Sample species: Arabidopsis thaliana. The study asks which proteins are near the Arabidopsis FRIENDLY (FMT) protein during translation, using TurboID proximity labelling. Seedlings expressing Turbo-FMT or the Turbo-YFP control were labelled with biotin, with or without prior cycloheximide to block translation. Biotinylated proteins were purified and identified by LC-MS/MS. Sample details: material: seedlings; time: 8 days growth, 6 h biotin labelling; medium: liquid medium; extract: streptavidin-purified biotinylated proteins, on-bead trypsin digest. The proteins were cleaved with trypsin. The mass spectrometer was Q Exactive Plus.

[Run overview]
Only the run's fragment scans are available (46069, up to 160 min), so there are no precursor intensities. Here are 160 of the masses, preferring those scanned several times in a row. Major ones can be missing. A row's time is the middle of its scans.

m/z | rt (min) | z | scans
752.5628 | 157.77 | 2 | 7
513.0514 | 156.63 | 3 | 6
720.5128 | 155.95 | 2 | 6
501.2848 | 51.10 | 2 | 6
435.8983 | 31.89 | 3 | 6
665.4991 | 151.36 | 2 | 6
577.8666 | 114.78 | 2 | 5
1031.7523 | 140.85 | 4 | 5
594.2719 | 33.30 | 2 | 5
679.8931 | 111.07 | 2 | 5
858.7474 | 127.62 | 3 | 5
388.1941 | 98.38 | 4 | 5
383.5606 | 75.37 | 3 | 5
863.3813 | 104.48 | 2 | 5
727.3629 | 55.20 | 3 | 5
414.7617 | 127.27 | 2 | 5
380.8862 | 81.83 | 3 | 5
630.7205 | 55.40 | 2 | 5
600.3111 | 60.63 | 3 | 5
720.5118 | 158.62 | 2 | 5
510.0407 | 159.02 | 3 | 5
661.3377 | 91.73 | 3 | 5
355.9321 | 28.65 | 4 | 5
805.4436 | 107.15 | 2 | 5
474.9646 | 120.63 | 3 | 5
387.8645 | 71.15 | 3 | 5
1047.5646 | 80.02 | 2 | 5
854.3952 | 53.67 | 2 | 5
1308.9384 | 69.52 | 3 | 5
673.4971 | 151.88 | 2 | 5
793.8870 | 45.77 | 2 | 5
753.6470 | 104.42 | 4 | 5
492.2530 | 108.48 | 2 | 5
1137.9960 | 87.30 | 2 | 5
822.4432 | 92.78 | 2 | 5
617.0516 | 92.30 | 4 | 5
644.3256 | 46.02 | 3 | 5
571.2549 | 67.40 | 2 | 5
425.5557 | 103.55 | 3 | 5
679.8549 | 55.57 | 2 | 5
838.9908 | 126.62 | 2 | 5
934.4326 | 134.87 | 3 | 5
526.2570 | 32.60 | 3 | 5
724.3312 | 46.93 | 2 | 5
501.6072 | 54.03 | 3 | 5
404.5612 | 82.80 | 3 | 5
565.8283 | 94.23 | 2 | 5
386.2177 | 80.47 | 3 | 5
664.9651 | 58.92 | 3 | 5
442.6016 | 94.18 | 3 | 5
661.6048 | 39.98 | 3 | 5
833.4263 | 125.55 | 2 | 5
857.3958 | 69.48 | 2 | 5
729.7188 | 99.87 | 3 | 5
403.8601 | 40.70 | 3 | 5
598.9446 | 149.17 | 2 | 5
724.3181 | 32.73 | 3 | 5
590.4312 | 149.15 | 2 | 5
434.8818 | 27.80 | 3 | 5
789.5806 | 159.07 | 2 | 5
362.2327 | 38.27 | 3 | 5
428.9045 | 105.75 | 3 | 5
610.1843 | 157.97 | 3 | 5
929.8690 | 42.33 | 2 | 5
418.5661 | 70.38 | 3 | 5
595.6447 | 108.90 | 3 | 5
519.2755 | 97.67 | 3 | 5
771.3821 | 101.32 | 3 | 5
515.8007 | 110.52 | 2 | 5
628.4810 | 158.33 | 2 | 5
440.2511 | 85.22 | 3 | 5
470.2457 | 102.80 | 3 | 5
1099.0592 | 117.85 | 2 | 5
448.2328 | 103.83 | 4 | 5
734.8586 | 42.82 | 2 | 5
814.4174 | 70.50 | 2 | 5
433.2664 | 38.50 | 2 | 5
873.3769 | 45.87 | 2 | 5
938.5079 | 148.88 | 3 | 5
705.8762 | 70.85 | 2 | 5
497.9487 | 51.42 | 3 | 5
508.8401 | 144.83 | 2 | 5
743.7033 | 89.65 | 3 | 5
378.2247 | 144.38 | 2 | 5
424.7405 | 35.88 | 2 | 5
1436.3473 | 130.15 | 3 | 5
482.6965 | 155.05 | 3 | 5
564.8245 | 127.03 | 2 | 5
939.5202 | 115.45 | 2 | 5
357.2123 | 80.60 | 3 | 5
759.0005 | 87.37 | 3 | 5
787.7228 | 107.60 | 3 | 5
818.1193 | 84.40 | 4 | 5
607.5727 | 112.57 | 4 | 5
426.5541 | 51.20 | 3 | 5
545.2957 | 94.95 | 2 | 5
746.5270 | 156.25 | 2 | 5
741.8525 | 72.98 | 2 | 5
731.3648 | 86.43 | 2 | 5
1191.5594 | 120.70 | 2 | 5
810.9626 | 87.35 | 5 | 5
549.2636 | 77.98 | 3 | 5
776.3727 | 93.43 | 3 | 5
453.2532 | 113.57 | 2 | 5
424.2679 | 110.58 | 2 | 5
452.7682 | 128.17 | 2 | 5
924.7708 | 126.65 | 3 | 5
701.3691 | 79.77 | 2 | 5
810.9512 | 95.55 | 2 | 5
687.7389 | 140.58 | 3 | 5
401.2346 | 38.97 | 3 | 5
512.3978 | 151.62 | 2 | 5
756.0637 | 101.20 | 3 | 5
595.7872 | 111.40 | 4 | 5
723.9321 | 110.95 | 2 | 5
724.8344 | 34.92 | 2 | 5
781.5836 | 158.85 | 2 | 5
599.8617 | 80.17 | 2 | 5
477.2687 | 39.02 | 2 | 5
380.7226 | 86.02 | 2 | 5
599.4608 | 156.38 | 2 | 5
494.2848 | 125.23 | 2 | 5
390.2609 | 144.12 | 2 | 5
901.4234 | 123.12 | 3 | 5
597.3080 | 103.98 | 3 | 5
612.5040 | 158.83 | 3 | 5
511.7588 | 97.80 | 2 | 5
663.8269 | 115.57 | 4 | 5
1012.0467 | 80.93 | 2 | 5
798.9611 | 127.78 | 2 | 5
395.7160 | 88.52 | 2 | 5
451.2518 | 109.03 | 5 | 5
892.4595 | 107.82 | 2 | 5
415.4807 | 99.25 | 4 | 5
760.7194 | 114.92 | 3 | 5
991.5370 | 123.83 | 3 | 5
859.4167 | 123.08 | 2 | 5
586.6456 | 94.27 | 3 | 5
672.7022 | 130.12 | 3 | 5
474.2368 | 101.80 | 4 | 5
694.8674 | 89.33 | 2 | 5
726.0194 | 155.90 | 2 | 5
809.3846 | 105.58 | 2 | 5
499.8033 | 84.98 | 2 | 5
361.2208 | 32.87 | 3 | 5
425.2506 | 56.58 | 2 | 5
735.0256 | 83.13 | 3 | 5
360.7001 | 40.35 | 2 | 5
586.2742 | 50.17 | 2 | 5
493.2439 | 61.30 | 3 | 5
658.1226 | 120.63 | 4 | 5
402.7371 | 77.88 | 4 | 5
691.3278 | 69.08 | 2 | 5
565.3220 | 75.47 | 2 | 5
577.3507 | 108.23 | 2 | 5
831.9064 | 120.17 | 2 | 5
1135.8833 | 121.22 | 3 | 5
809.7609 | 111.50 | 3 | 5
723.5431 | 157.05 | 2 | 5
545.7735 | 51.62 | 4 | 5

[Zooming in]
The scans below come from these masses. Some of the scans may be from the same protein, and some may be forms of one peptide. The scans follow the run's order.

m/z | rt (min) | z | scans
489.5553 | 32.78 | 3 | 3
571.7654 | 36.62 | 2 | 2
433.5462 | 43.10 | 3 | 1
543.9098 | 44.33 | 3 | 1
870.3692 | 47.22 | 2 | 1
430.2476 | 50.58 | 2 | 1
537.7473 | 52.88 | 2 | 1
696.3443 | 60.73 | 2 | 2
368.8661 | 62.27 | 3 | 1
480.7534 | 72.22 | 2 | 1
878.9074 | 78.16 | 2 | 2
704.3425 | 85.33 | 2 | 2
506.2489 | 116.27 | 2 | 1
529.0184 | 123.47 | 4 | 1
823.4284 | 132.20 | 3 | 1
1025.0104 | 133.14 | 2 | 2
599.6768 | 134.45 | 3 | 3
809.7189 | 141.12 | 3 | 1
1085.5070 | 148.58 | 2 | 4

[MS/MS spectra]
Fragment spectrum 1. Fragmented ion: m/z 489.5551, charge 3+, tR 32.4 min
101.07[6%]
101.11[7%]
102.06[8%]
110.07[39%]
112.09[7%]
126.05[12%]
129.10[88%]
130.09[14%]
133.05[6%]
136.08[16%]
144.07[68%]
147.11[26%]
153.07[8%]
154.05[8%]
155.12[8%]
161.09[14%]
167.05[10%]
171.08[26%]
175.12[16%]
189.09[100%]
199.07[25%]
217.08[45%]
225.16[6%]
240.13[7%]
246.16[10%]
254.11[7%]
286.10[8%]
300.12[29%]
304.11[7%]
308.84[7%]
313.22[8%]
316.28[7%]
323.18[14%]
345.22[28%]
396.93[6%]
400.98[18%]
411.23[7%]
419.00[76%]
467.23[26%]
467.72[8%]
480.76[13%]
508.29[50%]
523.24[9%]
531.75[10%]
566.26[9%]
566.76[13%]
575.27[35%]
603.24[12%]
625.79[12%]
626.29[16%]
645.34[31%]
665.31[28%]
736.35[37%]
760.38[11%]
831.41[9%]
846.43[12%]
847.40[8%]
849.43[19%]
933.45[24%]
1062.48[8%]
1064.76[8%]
Likeliest peptide: DTTSESSNHYVAR (firm)
Source protein: Probable 2-oxoacid dependent dioxygenase (GSL-OH, Q9SKK4)
Peak assignments:
102.06  immonium E
110.07  immonium H
112.09  immonium R-NH3
136.08  immonium Y
175.12  y1
189.09  a2
199.07  b2-H2O
217.08  b2
246.16  y2
286.10  internal-SES-H2O
300.12  b3-H2O
304.11  internal-SES
323.18  y5++
345.22  y3
467.23  y8++
508.29  y4
523.24  y9-NH3++
531.75  y9++
566.26  y10-H2O++
566.76  y10-NH3++
575.27  y10++
625.79  y11++
626.29  y11++ isotope
645.34  y5
846.43  y7
933.45  y8

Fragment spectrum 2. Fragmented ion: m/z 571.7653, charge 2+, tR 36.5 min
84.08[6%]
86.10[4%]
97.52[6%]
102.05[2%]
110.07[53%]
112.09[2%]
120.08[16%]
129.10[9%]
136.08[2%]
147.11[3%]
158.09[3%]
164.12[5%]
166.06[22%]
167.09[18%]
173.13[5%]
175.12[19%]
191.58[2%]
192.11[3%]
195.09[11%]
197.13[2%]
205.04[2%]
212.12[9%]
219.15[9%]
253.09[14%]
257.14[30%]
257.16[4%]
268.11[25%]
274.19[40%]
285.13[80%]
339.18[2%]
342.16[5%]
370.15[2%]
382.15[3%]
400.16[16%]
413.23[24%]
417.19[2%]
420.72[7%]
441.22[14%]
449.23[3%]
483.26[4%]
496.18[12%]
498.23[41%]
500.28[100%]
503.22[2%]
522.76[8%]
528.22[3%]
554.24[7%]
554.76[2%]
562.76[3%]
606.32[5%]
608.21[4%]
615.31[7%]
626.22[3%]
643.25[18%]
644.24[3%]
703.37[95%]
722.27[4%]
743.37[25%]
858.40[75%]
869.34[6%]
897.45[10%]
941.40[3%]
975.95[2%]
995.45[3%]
Likeliest peptide: FHDQDPEVR (firm)
Source protein: Probable 2-oxoacid dependent dioxygenase (GSL-OH, Q9SKK4)
Peak assignments:
102.05  immonium E
110.07  immonium H
112.09  immonium R-NH3
120.08  immonium F
158.09  y1-NH3
175.12  y1
253.09  internal-HD
257.14  a2
257.16  y2-NH3
274.19  y2
285.13  b2
382.15  b3-H2O
400.16  b3
483.26  y4-NH3
496.18  internal-HDQD
498.23  y8++
500.28  y4
528.22  b4
562.76  precursor-H2O++
615.31  y5
626.22  b5-NH3
643.25  b5
743.37  y6
858.40  y7
869.34  b7
995.45  y8
Another precursor seems to contribute: VFGHPASTATR, 2+, precursor 572.30. Ions: b4 441.22, y6 606.32, y7 703.37, y9 897.45

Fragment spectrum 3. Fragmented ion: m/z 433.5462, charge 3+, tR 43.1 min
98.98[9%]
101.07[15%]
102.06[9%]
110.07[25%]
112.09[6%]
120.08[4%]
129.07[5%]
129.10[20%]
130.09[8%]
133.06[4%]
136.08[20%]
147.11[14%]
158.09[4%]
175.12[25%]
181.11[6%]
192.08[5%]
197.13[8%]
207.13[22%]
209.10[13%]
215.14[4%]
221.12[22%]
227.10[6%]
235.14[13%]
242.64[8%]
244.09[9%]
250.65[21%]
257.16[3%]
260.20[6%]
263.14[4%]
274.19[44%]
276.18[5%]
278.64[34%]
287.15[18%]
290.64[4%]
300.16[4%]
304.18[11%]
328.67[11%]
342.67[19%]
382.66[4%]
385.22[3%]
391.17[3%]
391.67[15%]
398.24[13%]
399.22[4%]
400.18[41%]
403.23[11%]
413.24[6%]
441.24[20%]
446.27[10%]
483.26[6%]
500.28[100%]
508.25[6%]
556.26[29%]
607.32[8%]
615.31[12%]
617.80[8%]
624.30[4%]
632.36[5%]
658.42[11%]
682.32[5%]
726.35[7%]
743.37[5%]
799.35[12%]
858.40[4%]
Relative to scan 2, this peptide measures about 156.10 Da heavier. Recurring here: scan 2's y1, y2, y4, y5, y6 and y7. Moved by the same mass: scan 2's b2 to 441.24 (b3 here), b3 to 556.26 (b4 here), b5 to 799.35 (b6 here).
Likeliest peptide: RFHDQDPEVR (firm)
Source protein: Probable 2-oxoacid dependent dioxygenase (GSL-OH, Q9SKK4)
Peak assignments:
101.07  immonium Q
102.06  immonium E
110.07  immonium H
112.09  immonium R-NH3
120.08  immonium F
158.09  y1-NH3
175.12  y1
221.12  b3++
227.10  internal-PE
244.09  internal-DQ
250.65  y4++
257.16  y2-NH3
274.19  y2
276.18  a2
278.64  b4++
287.15  b2-NH3
304.18  b2
342.67  b5++
385.22  y3-H2O
391.17  b6-H2O++
391.67  b6-NH3++
400.18  b6++
403.23  y3
413.24  a3
441.24  b3
483.26  y4-NH3
500.28  y4
556.26  b4
615.31  y5
726.35  y6-NH3
743.37  y6
799.35  b6
858.40  y7

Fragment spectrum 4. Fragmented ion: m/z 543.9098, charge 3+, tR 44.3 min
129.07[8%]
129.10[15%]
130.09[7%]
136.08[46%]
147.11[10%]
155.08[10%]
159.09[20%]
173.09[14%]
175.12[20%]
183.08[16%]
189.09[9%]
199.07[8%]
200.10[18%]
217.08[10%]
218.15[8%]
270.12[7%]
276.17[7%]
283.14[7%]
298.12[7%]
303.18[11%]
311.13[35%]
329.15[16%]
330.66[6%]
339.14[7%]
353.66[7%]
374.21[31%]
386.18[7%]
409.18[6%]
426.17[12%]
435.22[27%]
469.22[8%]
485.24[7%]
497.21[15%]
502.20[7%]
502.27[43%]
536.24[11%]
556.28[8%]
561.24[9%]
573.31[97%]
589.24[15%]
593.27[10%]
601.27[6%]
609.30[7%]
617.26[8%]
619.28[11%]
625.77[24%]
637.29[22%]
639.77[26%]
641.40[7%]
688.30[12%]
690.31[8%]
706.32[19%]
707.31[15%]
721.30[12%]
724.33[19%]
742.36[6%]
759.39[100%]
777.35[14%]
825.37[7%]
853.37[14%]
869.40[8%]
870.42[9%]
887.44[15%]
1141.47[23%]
Likeliest peptide: YRDTTSESSNHYVA (firm)
Source protein: Probable 2-oxoacid dependent dioxygenase (GSL-OH, Q9SKK4)
Peak assignments:
136.08  immonium Y
339.14  internal-SNH
353.66  b6-H2O++
426.17  internal-SSNH
497.21  y9++
502.20  internal-SNHY
536.24  b4
609.30  a5
619.28  b5-H2O
637.29  b5
639.77  b11++
690.31  y6
706.32  b6-H2O
721.30  b12++
724.33  b6
777.35  y7
825.37  a7
853.37  b7
1141.47  b10

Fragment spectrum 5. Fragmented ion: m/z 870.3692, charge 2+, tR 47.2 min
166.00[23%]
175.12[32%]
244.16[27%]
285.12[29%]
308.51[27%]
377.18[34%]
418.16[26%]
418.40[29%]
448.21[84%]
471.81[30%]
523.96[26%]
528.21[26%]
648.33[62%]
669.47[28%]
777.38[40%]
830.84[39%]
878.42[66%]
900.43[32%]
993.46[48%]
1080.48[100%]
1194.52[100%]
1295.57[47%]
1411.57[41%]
Likeliest peptide: GANSDTNSDTESIASDR (firm)
Source protein: Respiratory burst oxidase homolog protein D (RBOHD, Q9FIJ0)
Peak assignments:
175.12  y1
377.18  y3
418.16  internal-NSDT
448.21  y4
528.21  b6-H2O
648.33  y6
777.38  y7
878.42  y8
993.46  y9
1080.48  y10
1194.52  y11
1295.57  y12

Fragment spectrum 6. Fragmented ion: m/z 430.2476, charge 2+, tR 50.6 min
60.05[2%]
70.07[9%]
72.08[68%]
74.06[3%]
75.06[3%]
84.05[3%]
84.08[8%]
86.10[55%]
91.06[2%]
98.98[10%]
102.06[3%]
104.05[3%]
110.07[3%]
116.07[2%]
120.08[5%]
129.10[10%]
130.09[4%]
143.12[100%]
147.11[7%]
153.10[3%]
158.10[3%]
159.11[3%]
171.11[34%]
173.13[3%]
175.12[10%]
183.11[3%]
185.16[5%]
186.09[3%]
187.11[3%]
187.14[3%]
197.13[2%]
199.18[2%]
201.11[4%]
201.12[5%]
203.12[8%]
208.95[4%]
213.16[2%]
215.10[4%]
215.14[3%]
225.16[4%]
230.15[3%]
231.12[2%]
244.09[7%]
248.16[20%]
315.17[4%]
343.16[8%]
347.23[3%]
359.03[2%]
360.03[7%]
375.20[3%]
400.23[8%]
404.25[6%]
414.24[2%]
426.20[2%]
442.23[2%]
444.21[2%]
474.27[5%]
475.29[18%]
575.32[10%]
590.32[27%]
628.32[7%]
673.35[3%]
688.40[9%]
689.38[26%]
Likeliest peptide: GLVDAGVTK (firm)
Source protein: Probable 2-oxoacid dependent dioxygenase (GSL-OH, Q9SKK4)
Peak assignments:
72.08  immonium V
74.06  immonium T
84.08  immonium K-NH3
86.10  immonium L/I
129.10  y1-H2O
130.09  y1-NH3
143.12  a2
147.11  y1
153.10  b2-H2O
171.11  b2
173.13  internal-VT-CO
183.11  internal-VT-H2O
185.16  internal-LV-CO
187.11  internal-VD-CO
201.12  internal-VT
213.16  internal-LV
215.10  internal-VD
230.15  y2-H2O
244.09  internal-DAG
248.16  y2
343.16  internal-VDAG
347.23  y3
404.25  y4
475.29  y5
590.32  y6
689.38  y7

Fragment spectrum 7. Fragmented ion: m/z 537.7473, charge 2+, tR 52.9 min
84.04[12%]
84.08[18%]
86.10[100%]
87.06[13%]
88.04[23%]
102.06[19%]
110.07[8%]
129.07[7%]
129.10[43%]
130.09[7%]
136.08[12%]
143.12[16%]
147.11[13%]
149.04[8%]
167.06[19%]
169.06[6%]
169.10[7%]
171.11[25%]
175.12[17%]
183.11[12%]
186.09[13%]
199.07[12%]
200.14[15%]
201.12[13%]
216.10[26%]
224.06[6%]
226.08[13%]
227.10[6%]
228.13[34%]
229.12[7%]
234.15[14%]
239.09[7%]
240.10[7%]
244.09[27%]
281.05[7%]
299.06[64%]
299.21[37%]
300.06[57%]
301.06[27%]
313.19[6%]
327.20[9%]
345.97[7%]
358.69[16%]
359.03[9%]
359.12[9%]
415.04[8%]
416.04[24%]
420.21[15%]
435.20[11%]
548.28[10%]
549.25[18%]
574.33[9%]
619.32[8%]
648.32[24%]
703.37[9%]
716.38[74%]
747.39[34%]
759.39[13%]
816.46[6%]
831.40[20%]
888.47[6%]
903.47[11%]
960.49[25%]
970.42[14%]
Likeliest peptide: NEDPAIMER (firm)
Source protein: Phragmoplastin DRP1A (DRP1A, P42697)
Peak assignments:
84.04  immonium E-H2O
86.10  immonium L/I
87.06  a1
88.04  immonium D
102.06  immonium E
175.12  y1
216.10  a2
226.08  b2-H2O
244.09  b2
358.69  y6++
359.12  b3
435.20  y3
548.28  y4
619.32  y5
716.38  y6
831.40  y7

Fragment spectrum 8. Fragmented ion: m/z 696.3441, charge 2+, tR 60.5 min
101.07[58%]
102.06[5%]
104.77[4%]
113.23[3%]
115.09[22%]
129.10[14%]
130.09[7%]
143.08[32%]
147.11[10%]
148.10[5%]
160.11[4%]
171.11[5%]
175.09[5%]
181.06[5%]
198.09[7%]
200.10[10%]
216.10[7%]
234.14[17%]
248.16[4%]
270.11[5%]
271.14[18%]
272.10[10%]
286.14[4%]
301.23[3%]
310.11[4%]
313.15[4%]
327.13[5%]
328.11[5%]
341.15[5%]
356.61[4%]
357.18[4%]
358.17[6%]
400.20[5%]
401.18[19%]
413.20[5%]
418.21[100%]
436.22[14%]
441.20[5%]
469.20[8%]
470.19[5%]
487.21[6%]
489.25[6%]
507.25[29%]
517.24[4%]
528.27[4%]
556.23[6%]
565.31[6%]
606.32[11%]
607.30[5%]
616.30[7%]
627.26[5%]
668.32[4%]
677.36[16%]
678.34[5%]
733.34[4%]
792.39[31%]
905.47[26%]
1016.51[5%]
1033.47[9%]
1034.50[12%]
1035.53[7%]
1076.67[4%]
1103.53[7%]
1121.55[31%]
Likeliest peptide: AAQSEIDAVAW[Oxidation]SK (good)
Source protein: Phragmoplastin DRP1A (DRP1A, P42697)
Peak assignments:
101.07  immonium Q
102.06  immonium E
115.09  a2
129.10  y1-H2O
130.09  y1-NH3
143.08  b2
147.11  y1
171.11  internal-AV
198.09  internal-QS-H2O
200.10  internal-AQ
216.10  internal-QS
234.14  y2
271.14  b3
286.14  internal-DAV
341.15  b4-NH3
357.18  internal-DAVA
358.17  b4
418.21  y3-H2O
436.22  y3
469.20  b5-H2O
470.19  b5-NH3
487.21  b5
489.25  y4-H2O
507.25  y4
606.32  y5
616.30  y11-H2O++
677.36  y6
792.39  y7
905.47  y8
1016.51  y9-H2O
1034.50  y9
1103.53  y10-H2O
1121.55  y10

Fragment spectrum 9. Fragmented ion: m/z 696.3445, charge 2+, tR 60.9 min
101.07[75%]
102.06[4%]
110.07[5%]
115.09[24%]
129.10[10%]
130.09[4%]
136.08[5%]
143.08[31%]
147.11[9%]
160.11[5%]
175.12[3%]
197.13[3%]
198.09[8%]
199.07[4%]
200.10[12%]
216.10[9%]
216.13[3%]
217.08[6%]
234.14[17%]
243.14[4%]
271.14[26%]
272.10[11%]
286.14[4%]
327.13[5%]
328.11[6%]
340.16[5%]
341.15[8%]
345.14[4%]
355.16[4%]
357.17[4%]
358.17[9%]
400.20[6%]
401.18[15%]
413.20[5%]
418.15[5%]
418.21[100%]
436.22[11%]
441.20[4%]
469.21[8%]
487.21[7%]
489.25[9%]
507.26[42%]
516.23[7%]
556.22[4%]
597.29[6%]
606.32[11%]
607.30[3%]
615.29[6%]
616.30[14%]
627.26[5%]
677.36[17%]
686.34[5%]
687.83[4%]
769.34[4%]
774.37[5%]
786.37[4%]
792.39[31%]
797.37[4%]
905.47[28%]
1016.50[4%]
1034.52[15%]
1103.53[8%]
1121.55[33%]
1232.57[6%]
The same precursor as scan 8 and at about the same time. Shared peaks include that scan's y3, y4, y5, y6, y7, y8, y9 and y10.
Likeliest peptide: AAQSEIDAVAW[Oxidation]SK (good)
Source protein: Phragmoplastin DRP1A (DRP1A, P42697)
Peak assignments:
101.07  immonium Q
102.06  immonium E
115.09  a2
129.10  y1-H2O
130.09  y1-NH3
143.08  b2
147.11  y1
198.09  internal-QS-H2O
199.07  internal-SE-H2O
200.10  internal-AQ
216.10  internal-QS
216.13  y2-H2O
217.08  internal-SE
234.14  y2
243.14  a3
271.14  b3
286.14  internal-DAV
327.13  internal-QSE-H2O
341.15  b4-NH3
345.14  internal-QSE
357.17  internal-DAVA
358.17  b4
418.21  y3-H2O
436.22  y3
469.21  b5-H2O
487.21  b5
489.25  y4-H2O
507.26  y4
606.32  y5
616.30  y11-H2O++
677.36  y6
687.83  precursor-NH3++
769.34  b8-NH3
774.37  y7-H2O
786.37  b8
792.39  y7
905.47  y8
1016.50  y9-H2O
1034.52  y9
1103.53  y10-H2O
1121.55  y10
1232.57  y11-NH3

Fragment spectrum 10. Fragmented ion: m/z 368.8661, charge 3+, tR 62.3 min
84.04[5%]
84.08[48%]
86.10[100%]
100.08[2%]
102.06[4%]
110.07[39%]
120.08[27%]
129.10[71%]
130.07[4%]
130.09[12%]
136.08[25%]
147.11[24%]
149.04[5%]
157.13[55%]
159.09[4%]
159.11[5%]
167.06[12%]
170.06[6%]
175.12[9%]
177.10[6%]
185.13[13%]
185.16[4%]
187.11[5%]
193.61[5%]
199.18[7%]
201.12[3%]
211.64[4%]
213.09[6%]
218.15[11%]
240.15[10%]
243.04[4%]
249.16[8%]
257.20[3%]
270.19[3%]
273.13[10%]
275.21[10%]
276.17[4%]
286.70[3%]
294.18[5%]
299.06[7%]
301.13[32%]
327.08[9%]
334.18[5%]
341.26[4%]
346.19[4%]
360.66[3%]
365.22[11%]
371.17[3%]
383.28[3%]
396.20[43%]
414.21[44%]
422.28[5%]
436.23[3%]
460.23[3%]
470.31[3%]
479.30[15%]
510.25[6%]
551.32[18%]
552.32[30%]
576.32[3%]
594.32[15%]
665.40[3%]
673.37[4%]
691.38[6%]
Likeliest peptide: HYLPN[Deamidated]GFKK (firm)
Source protein: Large ribosomal subunit protein eL32z (RPL32A, P49211) (or a close relative)
Peak assignments:
84.08  immonium K-NH3
86.10  immonium L/I
110.07  immonium H
120.08  immonium F
129.10  y1-H2O
130.09  y1-NH3
136.08  immonium Y
147.11  y1
211.64  y3++
213.09  internal-PN[Deamidated]
240.15  y4++
257.20  y2-H2O
273.13  a2
275.21  y2
276.17  internal-FK
301.13  b2
346.19  y6++
396.20  b3-H2O
414.21  b3
422.28  y3
479.30  y4
594.32  y5
691.38  y6

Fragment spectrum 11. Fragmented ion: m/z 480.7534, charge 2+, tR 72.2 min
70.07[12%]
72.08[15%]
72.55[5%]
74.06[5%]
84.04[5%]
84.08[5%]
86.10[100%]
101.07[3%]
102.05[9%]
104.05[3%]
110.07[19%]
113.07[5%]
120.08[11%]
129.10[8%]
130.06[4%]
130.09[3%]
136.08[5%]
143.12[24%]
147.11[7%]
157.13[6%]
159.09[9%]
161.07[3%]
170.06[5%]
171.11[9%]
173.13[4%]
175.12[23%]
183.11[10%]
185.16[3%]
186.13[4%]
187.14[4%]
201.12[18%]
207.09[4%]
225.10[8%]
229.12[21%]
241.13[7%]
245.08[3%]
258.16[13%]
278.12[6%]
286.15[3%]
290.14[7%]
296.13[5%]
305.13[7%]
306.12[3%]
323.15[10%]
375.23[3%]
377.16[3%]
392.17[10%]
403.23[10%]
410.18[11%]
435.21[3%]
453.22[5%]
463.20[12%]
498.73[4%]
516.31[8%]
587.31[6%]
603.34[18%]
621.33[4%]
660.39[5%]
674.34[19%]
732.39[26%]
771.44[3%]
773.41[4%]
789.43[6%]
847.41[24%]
Likeliest peptide: LDESLIDR (firm)
Source protein: Tryptophan--tRNA ligase, cytoplasmic (At3g04600, Q9SR15) (or a close relative)
Peak assignments:
84.04  immonium E-H2O
86.10  immonium L/I
102.05  immonium E
175.12  y1
201.12  a2
229.12  b2
245.08  internal-DE
290.14  y2
403.23  y3
516.31  y4
603.34  y5
732.39  y6
847.41  y7

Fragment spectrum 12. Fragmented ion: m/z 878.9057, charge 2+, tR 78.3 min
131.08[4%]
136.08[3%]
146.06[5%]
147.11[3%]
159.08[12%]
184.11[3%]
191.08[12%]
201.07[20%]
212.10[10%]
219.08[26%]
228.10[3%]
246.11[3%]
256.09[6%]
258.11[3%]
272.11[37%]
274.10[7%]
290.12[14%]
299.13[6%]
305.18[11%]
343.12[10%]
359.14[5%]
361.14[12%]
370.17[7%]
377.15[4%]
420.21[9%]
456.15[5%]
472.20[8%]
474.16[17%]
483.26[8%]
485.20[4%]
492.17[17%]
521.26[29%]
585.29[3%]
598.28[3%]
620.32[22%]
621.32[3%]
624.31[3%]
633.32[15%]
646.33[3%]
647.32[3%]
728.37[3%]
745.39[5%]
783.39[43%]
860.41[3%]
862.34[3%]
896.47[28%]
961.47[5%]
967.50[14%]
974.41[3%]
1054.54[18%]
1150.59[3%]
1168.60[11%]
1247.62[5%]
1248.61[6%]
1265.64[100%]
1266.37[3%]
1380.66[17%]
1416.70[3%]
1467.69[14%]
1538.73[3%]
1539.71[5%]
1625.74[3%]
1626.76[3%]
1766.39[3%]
Likeliest peptide: MSASDPNSAIYVTDSAK (firm)
Source protein: Tryptophan--tRNA ligase, cytoplasmic (At3g04600, Q9SR15)
Peak assignments:
131.08  internal-SA-CO
136.08  immonium Y
147.11  y1
159.08  internal-SA
184.11  internal-PN-CO
191.08  a2
201.07  b2-H2O
212.10  internal-PN
219.08  b2
228.10  internal-SAS-H2O
246.11  internal-SAS
256.09  internal-ASD-H2O
272.11  b3-H2O
274.10  internal-ASD
290.12  b3
299.13  internal-PNS
305.18  y3
359.14  b4-H2O
361.14  internal-SASD
370.17  internal-PNSA
377.15  b4
420.21  y4
474.16  b5-H2O
483.26  internal-PNSAI
492.17  b5
521.26  y5
620.32  y6
624.31  y12-H2O++
633.32  y12++
783.39  y7
896.47  y8
967.50  y9
1054.54  y10
1247.62  y12-H2O
1248.61  y12-NH3
1265.64  y12
1380.66  y13
1467.69  y14
1538.73  y15

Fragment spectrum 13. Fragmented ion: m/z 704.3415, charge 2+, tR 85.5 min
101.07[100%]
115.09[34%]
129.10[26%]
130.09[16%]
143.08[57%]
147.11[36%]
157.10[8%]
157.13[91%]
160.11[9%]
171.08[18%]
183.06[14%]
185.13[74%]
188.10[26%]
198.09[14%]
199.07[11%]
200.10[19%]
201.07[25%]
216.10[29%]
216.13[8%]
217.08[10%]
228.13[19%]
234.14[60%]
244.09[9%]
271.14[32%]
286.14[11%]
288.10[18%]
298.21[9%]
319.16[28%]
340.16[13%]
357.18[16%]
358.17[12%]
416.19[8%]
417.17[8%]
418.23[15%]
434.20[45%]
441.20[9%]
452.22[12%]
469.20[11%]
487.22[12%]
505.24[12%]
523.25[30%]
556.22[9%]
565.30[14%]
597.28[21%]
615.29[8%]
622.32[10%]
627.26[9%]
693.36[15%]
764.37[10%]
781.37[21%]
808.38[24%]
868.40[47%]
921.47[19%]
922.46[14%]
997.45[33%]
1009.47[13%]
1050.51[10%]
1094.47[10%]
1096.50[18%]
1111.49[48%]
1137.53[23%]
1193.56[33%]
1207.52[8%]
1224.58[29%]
Compared with scan 9, this peptide measures about 15.99 Da heavier. Shared peaks include scan 9's b2, b3, b4, b5, y1 and y2. Moved by the same mass: that scan's y3 to 452.22, y4 to 523.25, y5 to 622.32, y6 to 693.36, y7 to 808.38.
Likeliest peptide: AAQSEIDAVAW[Dioxidation]SK (good)
Source protein: Phragmoplastin DRP1A (DRP1A, P42697)
Peak assignments:
101.07  immonium Q
115.09  a2
129.10  y1-H2O
130.09  y1-NH3
143.08  b2
147.11  y1
216.13  y2-H2O
234.14  y2
271.14  b3
286.14  internal-DAV
340.16  b4-H2O
357.18  internal-DAVA
358.17  b4
434.20  y3-H2O
452.22  y3
469.20  b5-H2O
487.22  b5
505.24  y4-H2O
523.25  y4
622.32  y5
693.36  y6
808.38  y7
868.40  b9-NH3
921.47  y8
1050.51  y9
1137.53  y10

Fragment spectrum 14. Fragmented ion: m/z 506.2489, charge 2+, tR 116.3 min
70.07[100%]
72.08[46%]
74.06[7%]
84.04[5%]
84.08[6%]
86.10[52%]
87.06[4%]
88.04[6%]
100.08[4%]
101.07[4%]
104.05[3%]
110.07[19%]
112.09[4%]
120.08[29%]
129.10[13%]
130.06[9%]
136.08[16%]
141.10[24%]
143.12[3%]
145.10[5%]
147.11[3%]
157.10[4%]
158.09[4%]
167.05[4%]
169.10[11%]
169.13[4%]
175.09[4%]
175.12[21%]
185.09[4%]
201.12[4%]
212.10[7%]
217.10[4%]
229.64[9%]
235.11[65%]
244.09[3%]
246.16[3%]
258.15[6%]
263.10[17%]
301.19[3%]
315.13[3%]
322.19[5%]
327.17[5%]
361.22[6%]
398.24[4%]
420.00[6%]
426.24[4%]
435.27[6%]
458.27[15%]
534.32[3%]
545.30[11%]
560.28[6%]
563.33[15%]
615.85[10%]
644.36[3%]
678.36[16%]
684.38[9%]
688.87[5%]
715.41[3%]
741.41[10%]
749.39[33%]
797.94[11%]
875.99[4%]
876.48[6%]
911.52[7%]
Likeliest peptide: DFADQLFR (firm)
Source protein: Respiratory burst oxidase homolog protein D (RBOHD, Q9FIJ0)
Peak assignments:
84.04  immonium Q-NH3
86.10  immonium L/I
88.04  a1
101.07  immonium Q
112.09  immonium R-NH3
120.08  immonium F
158.09  y1-NH3
175.12  y1
235.11  a2
263.10  b2
315.13  internal-ADQ
322.19  y2
435.27  y3
563.33  y4
678.36  y5
749.39  y6

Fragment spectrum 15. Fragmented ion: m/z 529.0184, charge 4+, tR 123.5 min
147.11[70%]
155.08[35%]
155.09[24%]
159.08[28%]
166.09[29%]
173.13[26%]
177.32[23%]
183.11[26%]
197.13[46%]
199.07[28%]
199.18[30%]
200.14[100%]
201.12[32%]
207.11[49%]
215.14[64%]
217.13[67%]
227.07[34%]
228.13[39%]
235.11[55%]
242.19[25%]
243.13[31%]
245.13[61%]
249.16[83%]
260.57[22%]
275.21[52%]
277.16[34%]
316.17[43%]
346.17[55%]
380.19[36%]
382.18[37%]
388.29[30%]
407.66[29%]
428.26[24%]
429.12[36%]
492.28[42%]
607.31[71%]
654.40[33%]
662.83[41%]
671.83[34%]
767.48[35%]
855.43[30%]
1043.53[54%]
Likeliest peptide: YLSFFLEDDSELEHIKK (firm)
Source protein: Tryptophan--tRNA ligase, cytoplasmic (At3g04600, Q9SR15)
Peak assignments:
147.11  y1
249.16  a2
275.21  y2
277.16  b2
346.17  b3-H2O
380.19  internal-LEH
382.18  internal-SFF
388.29  y3
492.28  y8++
607.31  y10++
654.40  y5
662.83  y11-H2O++
671.83  y11++
767.48  y6

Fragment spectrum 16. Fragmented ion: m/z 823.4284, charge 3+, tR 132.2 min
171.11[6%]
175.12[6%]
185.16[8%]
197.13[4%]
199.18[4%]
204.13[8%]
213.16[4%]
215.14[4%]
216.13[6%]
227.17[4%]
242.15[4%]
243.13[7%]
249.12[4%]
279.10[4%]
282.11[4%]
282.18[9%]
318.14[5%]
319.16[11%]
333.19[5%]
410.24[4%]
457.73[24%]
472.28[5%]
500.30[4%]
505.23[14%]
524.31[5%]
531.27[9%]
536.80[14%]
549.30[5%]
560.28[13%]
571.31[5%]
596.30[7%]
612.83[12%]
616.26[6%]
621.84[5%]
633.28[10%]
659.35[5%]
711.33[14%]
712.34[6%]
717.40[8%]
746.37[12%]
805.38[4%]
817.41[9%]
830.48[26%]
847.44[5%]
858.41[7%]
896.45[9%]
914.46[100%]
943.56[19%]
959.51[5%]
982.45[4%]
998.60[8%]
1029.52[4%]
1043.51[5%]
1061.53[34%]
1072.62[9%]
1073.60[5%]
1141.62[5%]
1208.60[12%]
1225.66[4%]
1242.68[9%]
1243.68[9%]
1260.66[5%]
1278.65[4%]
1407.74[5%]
Likeliest peptide: LGYSKPALIESTFFPALQGEN[Deamidated]GK (firm)
Source protein: Tryptophan--tRNA ligase, cytoplasmic (At3g04600, Q9SR15)
Peak assignments:
171.11  b2
199.18  internal-LI-CO
204.13  y2
215.14  internal-IE-CO
216.13  internal-SK
227.17  internal-LI
242.15  internal-LQ
243.13  internal-IE
249.12  internal-TF
282.18  internal-PAL
319.16  y3
410.24  internal-PALQ
457.73  y9++
472.28  b9++
505.23  y5
524.31  internal-PALIE
531.27  y10++
536.80  b10++
549.30  b5
571.31  b11-H2O++
596.30  internal-PALQGE
616.26  y6-NH3
621.84  b12-H2O++
633.28  y6
717.40  b7
746.37  y7
817.41  y8
830.48  b8
896.45  y9-H2O
914.46  y9
943.56  b9
1043.51  y10-H2O
1061.53  y10
1141.62  b11-H2O
1208.60  y11
1242.68  b12-H2O
1243.68  b12-H2O isotope

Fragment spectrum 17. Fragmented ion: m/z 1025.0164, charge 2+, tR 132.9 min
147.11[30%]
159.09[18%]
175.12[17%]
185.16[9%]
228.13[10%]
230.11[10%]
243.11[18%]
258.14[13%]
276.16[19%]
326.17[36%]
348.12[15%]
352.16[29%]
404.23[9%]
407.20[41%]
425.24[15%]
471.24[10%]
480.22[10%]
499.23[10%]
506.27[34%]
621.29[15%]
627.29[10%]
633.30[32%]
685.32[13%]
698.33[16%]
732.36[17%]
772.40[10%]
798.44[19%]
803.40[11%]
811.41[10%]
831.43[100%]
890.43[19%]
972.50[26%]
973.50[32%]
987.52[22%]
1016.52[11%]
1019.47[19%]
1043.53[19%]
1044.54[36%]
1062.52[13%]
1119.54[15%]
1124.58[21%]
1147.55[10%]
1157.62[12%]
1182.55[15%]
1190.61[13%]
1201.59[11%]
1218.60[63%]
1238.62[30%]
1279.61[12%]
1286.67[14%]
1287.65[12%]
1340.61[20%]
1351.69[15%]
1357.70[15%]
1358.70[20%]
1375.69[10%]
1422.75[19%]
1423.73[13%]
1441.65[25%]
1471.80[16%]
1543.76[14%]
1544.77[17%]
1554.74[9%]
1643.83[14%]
Likeliest peptide: FGFFQAINHGVPLDVMEK (firm)
Source protein: Probable 2-oxoacid dependent dioxygenase (GSL-OH, Q9SKK4)
Peak assignments:
147.11  y1
228.13  internal-IN
258.14  y2-H2O
276.16  y2
326.17  internal-PLD
352.16  b3
407.20  y3
425.24  internal-VPLD
471.24  a4
499.23  b4
506.27  y4
621.29  y5
627.29  b5
685.32  internal-PLDVME
698.33  b6
772.40  b14++
811.41  b7
831.43  y7
987.52  y9
1016.52  precursor-NH3++
1062.52  b9
1119.54  b10
1124.58  y10
1190.61  a11
1201.59  b11-NH3
1218.60  b11
1238.62  y11
1351.69  y12
1422.75  y13
1543.76  b14
1544.77  b14 isotope

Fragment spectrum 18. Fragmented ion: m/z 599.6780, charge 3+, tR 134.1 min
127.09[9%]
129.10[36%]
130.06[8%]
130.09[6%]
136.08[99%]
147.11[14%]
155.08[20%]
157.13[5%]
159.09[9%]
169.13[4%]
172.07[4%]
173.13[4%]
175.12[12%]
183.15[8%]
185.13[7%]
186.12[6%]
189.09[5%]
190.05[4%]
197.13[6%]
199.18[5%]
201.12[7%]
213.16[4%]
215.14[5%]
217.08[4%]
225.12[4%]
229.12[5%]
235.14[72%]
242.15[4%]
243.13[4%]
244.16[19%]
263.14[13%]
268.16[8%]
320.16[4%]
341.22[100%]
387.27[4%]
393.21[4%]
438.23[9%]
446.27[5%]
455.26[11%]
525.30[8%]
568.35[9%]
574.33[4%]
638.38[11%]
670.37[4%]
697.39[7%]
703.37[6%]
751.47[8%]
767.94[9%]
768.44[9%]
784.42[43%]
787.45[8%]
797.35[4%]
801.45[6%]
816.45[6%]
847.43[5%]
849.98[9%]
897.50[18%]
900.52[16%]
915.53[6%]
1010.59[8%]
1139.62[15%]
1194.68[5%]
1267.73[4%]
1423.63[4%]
Likeliest peptide: VYGPIKELLSELNPPK (firm)
Source protein: Probable 2-oxoacid dependent dioxygenase (GSL-OH, Q9SKK4)
Peak assignments:
127.09  internal-GP-CO
129.10  y1-H2O
130.09  y1-NH3
136.08  immonium Y
147.11  y1
155.08  internal-GP
173.13  internal-LS-CO
189.09  internal-SE-CO
201.12  internal-LS
215.14  internal-EL-CO
217.08  internal-SE
225.12  internal-EL-H2O
235.14  a2
243.13  internal-EL
244.16  y2
263.14  b2
268.16  internal-GPI
320.16  b3
341.22  y3
438.23  y4-NH3
455.26  y4
568.35  y5
697.39  y6
767.94  y14++
768.44  y14++ isotope
784.42  y7
897.50  y8
900.52  b8
1010.59  y9
1139.62  y10
1267.73  y11

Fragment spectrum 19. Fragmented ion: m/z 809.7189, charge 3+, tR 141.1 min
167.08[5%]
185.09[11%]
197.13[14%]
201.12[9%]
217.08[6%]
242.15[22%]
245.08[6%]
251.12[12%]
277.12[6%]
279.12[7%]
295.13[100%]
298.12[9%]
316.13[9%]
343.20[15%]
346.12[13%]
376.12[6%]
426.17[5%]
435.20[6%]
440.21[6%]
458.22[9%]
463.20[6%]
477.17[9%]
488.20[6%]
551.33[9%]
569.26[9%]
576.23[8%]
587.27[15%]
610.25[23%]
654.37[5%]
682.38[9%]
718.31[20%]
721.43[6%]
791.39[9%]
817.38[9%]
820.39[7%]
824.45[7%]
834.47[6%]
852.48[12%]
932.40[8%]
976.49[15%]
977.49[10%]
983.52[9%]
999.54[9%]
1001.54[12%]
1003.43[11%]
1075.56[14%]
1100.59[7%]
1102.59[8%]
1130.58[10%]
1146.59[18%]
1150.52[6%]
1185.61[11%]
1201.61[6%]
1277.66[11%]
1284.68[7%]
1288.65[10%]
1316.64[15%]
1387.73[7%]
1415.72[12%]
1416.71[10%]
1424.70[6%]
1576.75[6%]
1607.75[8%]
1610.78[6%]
Likeliest peptide: AAVTDEMVDAFMAVRPLPSMFE (firm)
Source protein: Tryptophan--tRNA ligase, cytoplasmic (At3g04600, Q9SR15)
Peak assignments:
167.08  internal-PS-H2O
185.09  internal-PS
201.12  internal-VT
217.08  internal-TD
242.15  b3
245.08  internal-DE
251.12  internal-FM-CO
277.12  y2-H2O
279.12  internal-FM
295.13  y2
316.13  internal-PSM
343.20  b4
346.12  internal-TDE
376.12  internal-DEM
426.17  y3
440.21  b5-H2O
458.22  b5
463.20  internal-PSMF
477.17  internal-TDEM
569.26  b6-H2O
587.27  b6
610.25  y5
718.31  b7
817.38  b8
820.39  y7
932.40  b9
976.49  y8
1003.43  b10
1075.56  y9
1146.59  y10
1150.52  b11
1277.66  y11
1424.70  y12
1607.75  b15
1610.78  y14

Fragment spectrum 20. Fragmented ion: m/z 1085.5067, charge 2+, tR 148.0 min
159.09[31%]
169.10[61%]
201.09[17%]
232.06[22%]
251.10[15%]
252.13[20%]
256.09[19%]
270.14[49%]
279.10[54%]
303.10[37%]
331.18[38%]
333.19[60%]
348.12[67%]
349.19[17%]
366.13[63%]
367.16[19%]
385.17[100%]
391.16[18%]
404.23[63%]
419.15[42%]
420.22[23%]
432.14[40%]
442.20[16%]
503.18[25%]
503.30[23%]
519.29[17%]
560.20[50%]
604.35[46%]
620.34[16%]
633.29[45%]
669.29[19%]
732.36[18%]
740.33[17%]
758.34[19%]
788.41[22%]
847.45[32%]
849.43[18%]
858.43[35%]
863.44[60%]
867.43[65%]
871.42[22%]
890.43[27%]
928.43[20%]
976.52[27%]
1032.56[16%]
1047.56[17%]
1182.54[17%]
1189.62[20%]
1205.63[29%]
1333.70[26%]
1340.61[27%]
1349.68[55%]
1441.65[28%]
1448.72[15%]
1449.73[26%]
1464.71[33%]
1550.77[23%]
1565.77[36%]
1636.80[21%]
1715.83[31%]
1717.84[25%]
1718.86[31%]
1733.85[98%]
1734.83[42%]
Likeliest peptide: none found

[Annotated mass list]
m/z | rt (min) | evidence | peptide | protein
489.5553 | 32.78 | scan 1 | DTTSESSNHYVAR | GSL-OH
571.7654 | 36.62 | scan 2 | FHDQDPEVR | GSL-OH
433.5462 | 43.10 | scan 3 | RFHDQDPEVR | GSL-OH
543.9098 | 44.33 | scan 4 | YRDTTSESSNHYVA | GSL-OH
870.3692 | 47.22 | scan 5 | GANSDTNSDTESIASDR | RBOHD
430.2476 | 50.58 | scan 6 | GLVDAGVTK | GSL-OH
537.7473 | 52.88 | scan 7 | NEDPAIMER | DRP1A
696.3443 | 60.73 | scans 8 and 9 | AAQSEIDAVAW[Oxidation]SK | DRP1A
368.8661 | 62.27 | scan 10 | HYLPN[Deamidated]GFKK | RPL32A (or a close relative)
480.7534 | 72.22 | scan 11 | LDESLIDR | At3g04600 (or a close relative)
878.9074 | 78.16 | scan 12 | MSASDPNSAIYVTDSAK | At3g04600
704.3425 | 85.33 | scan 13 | AAQSEIDAVAW[Dioxidation]SK | DRP1A
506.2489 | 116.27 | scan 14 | DFADQLFR | RBOHD
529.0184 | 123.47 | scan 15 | YLSFFLEDDSELEHIKK | At3g04600
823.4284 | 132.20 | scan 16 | LGYSKPALIESTFFPALQGEN[Deamidated]GK | At3g04600
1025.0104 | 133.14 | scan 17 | FGFFQAINHGVPLDVMEK | GSL-OH
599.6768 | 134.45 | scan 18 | VYGPIKELLSELNPPK | GSL-OH
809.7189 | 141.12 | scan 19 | AAVTDEMVDAFMAVRPLPSMFE | At3g04600
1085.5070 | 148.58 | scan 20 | unlabelled | -

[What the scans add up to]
- Scans 1, 2, 3, 4, 6, 17 and 18: 7 peptides of Probable 2-oxoacid dependent dioxygenase (GSL-OH, Q9SKK4). These scans cover residues 23-31, 84-101, 108-117 and 316-346 of its 359 residues.
- Scans 5 and 14: 2 peptides of Respiratory burst oxidase homolog protein D (RBOHD, Q9FIJ0). These scans cover residues 19-35 and 217-224 of its 921 residues.
- Scans 7, 8, 9 and 13: 2 peptides of Phragmoplastin DRP1A (DRP1A, P42697). These scans cover residues 577-585 and 598-610 of its 610 residues.
- Scans 11, 12, 15, 16 and 19: 5 peptides of Tryptophan--tRNA ligase, cytoplasmic (At3g04600, Q9SR15). These scans cover residues 45-52, 258-297, 333-349 and 381-402 of its 402 residues. 1 of the peptides could also come from a close relative.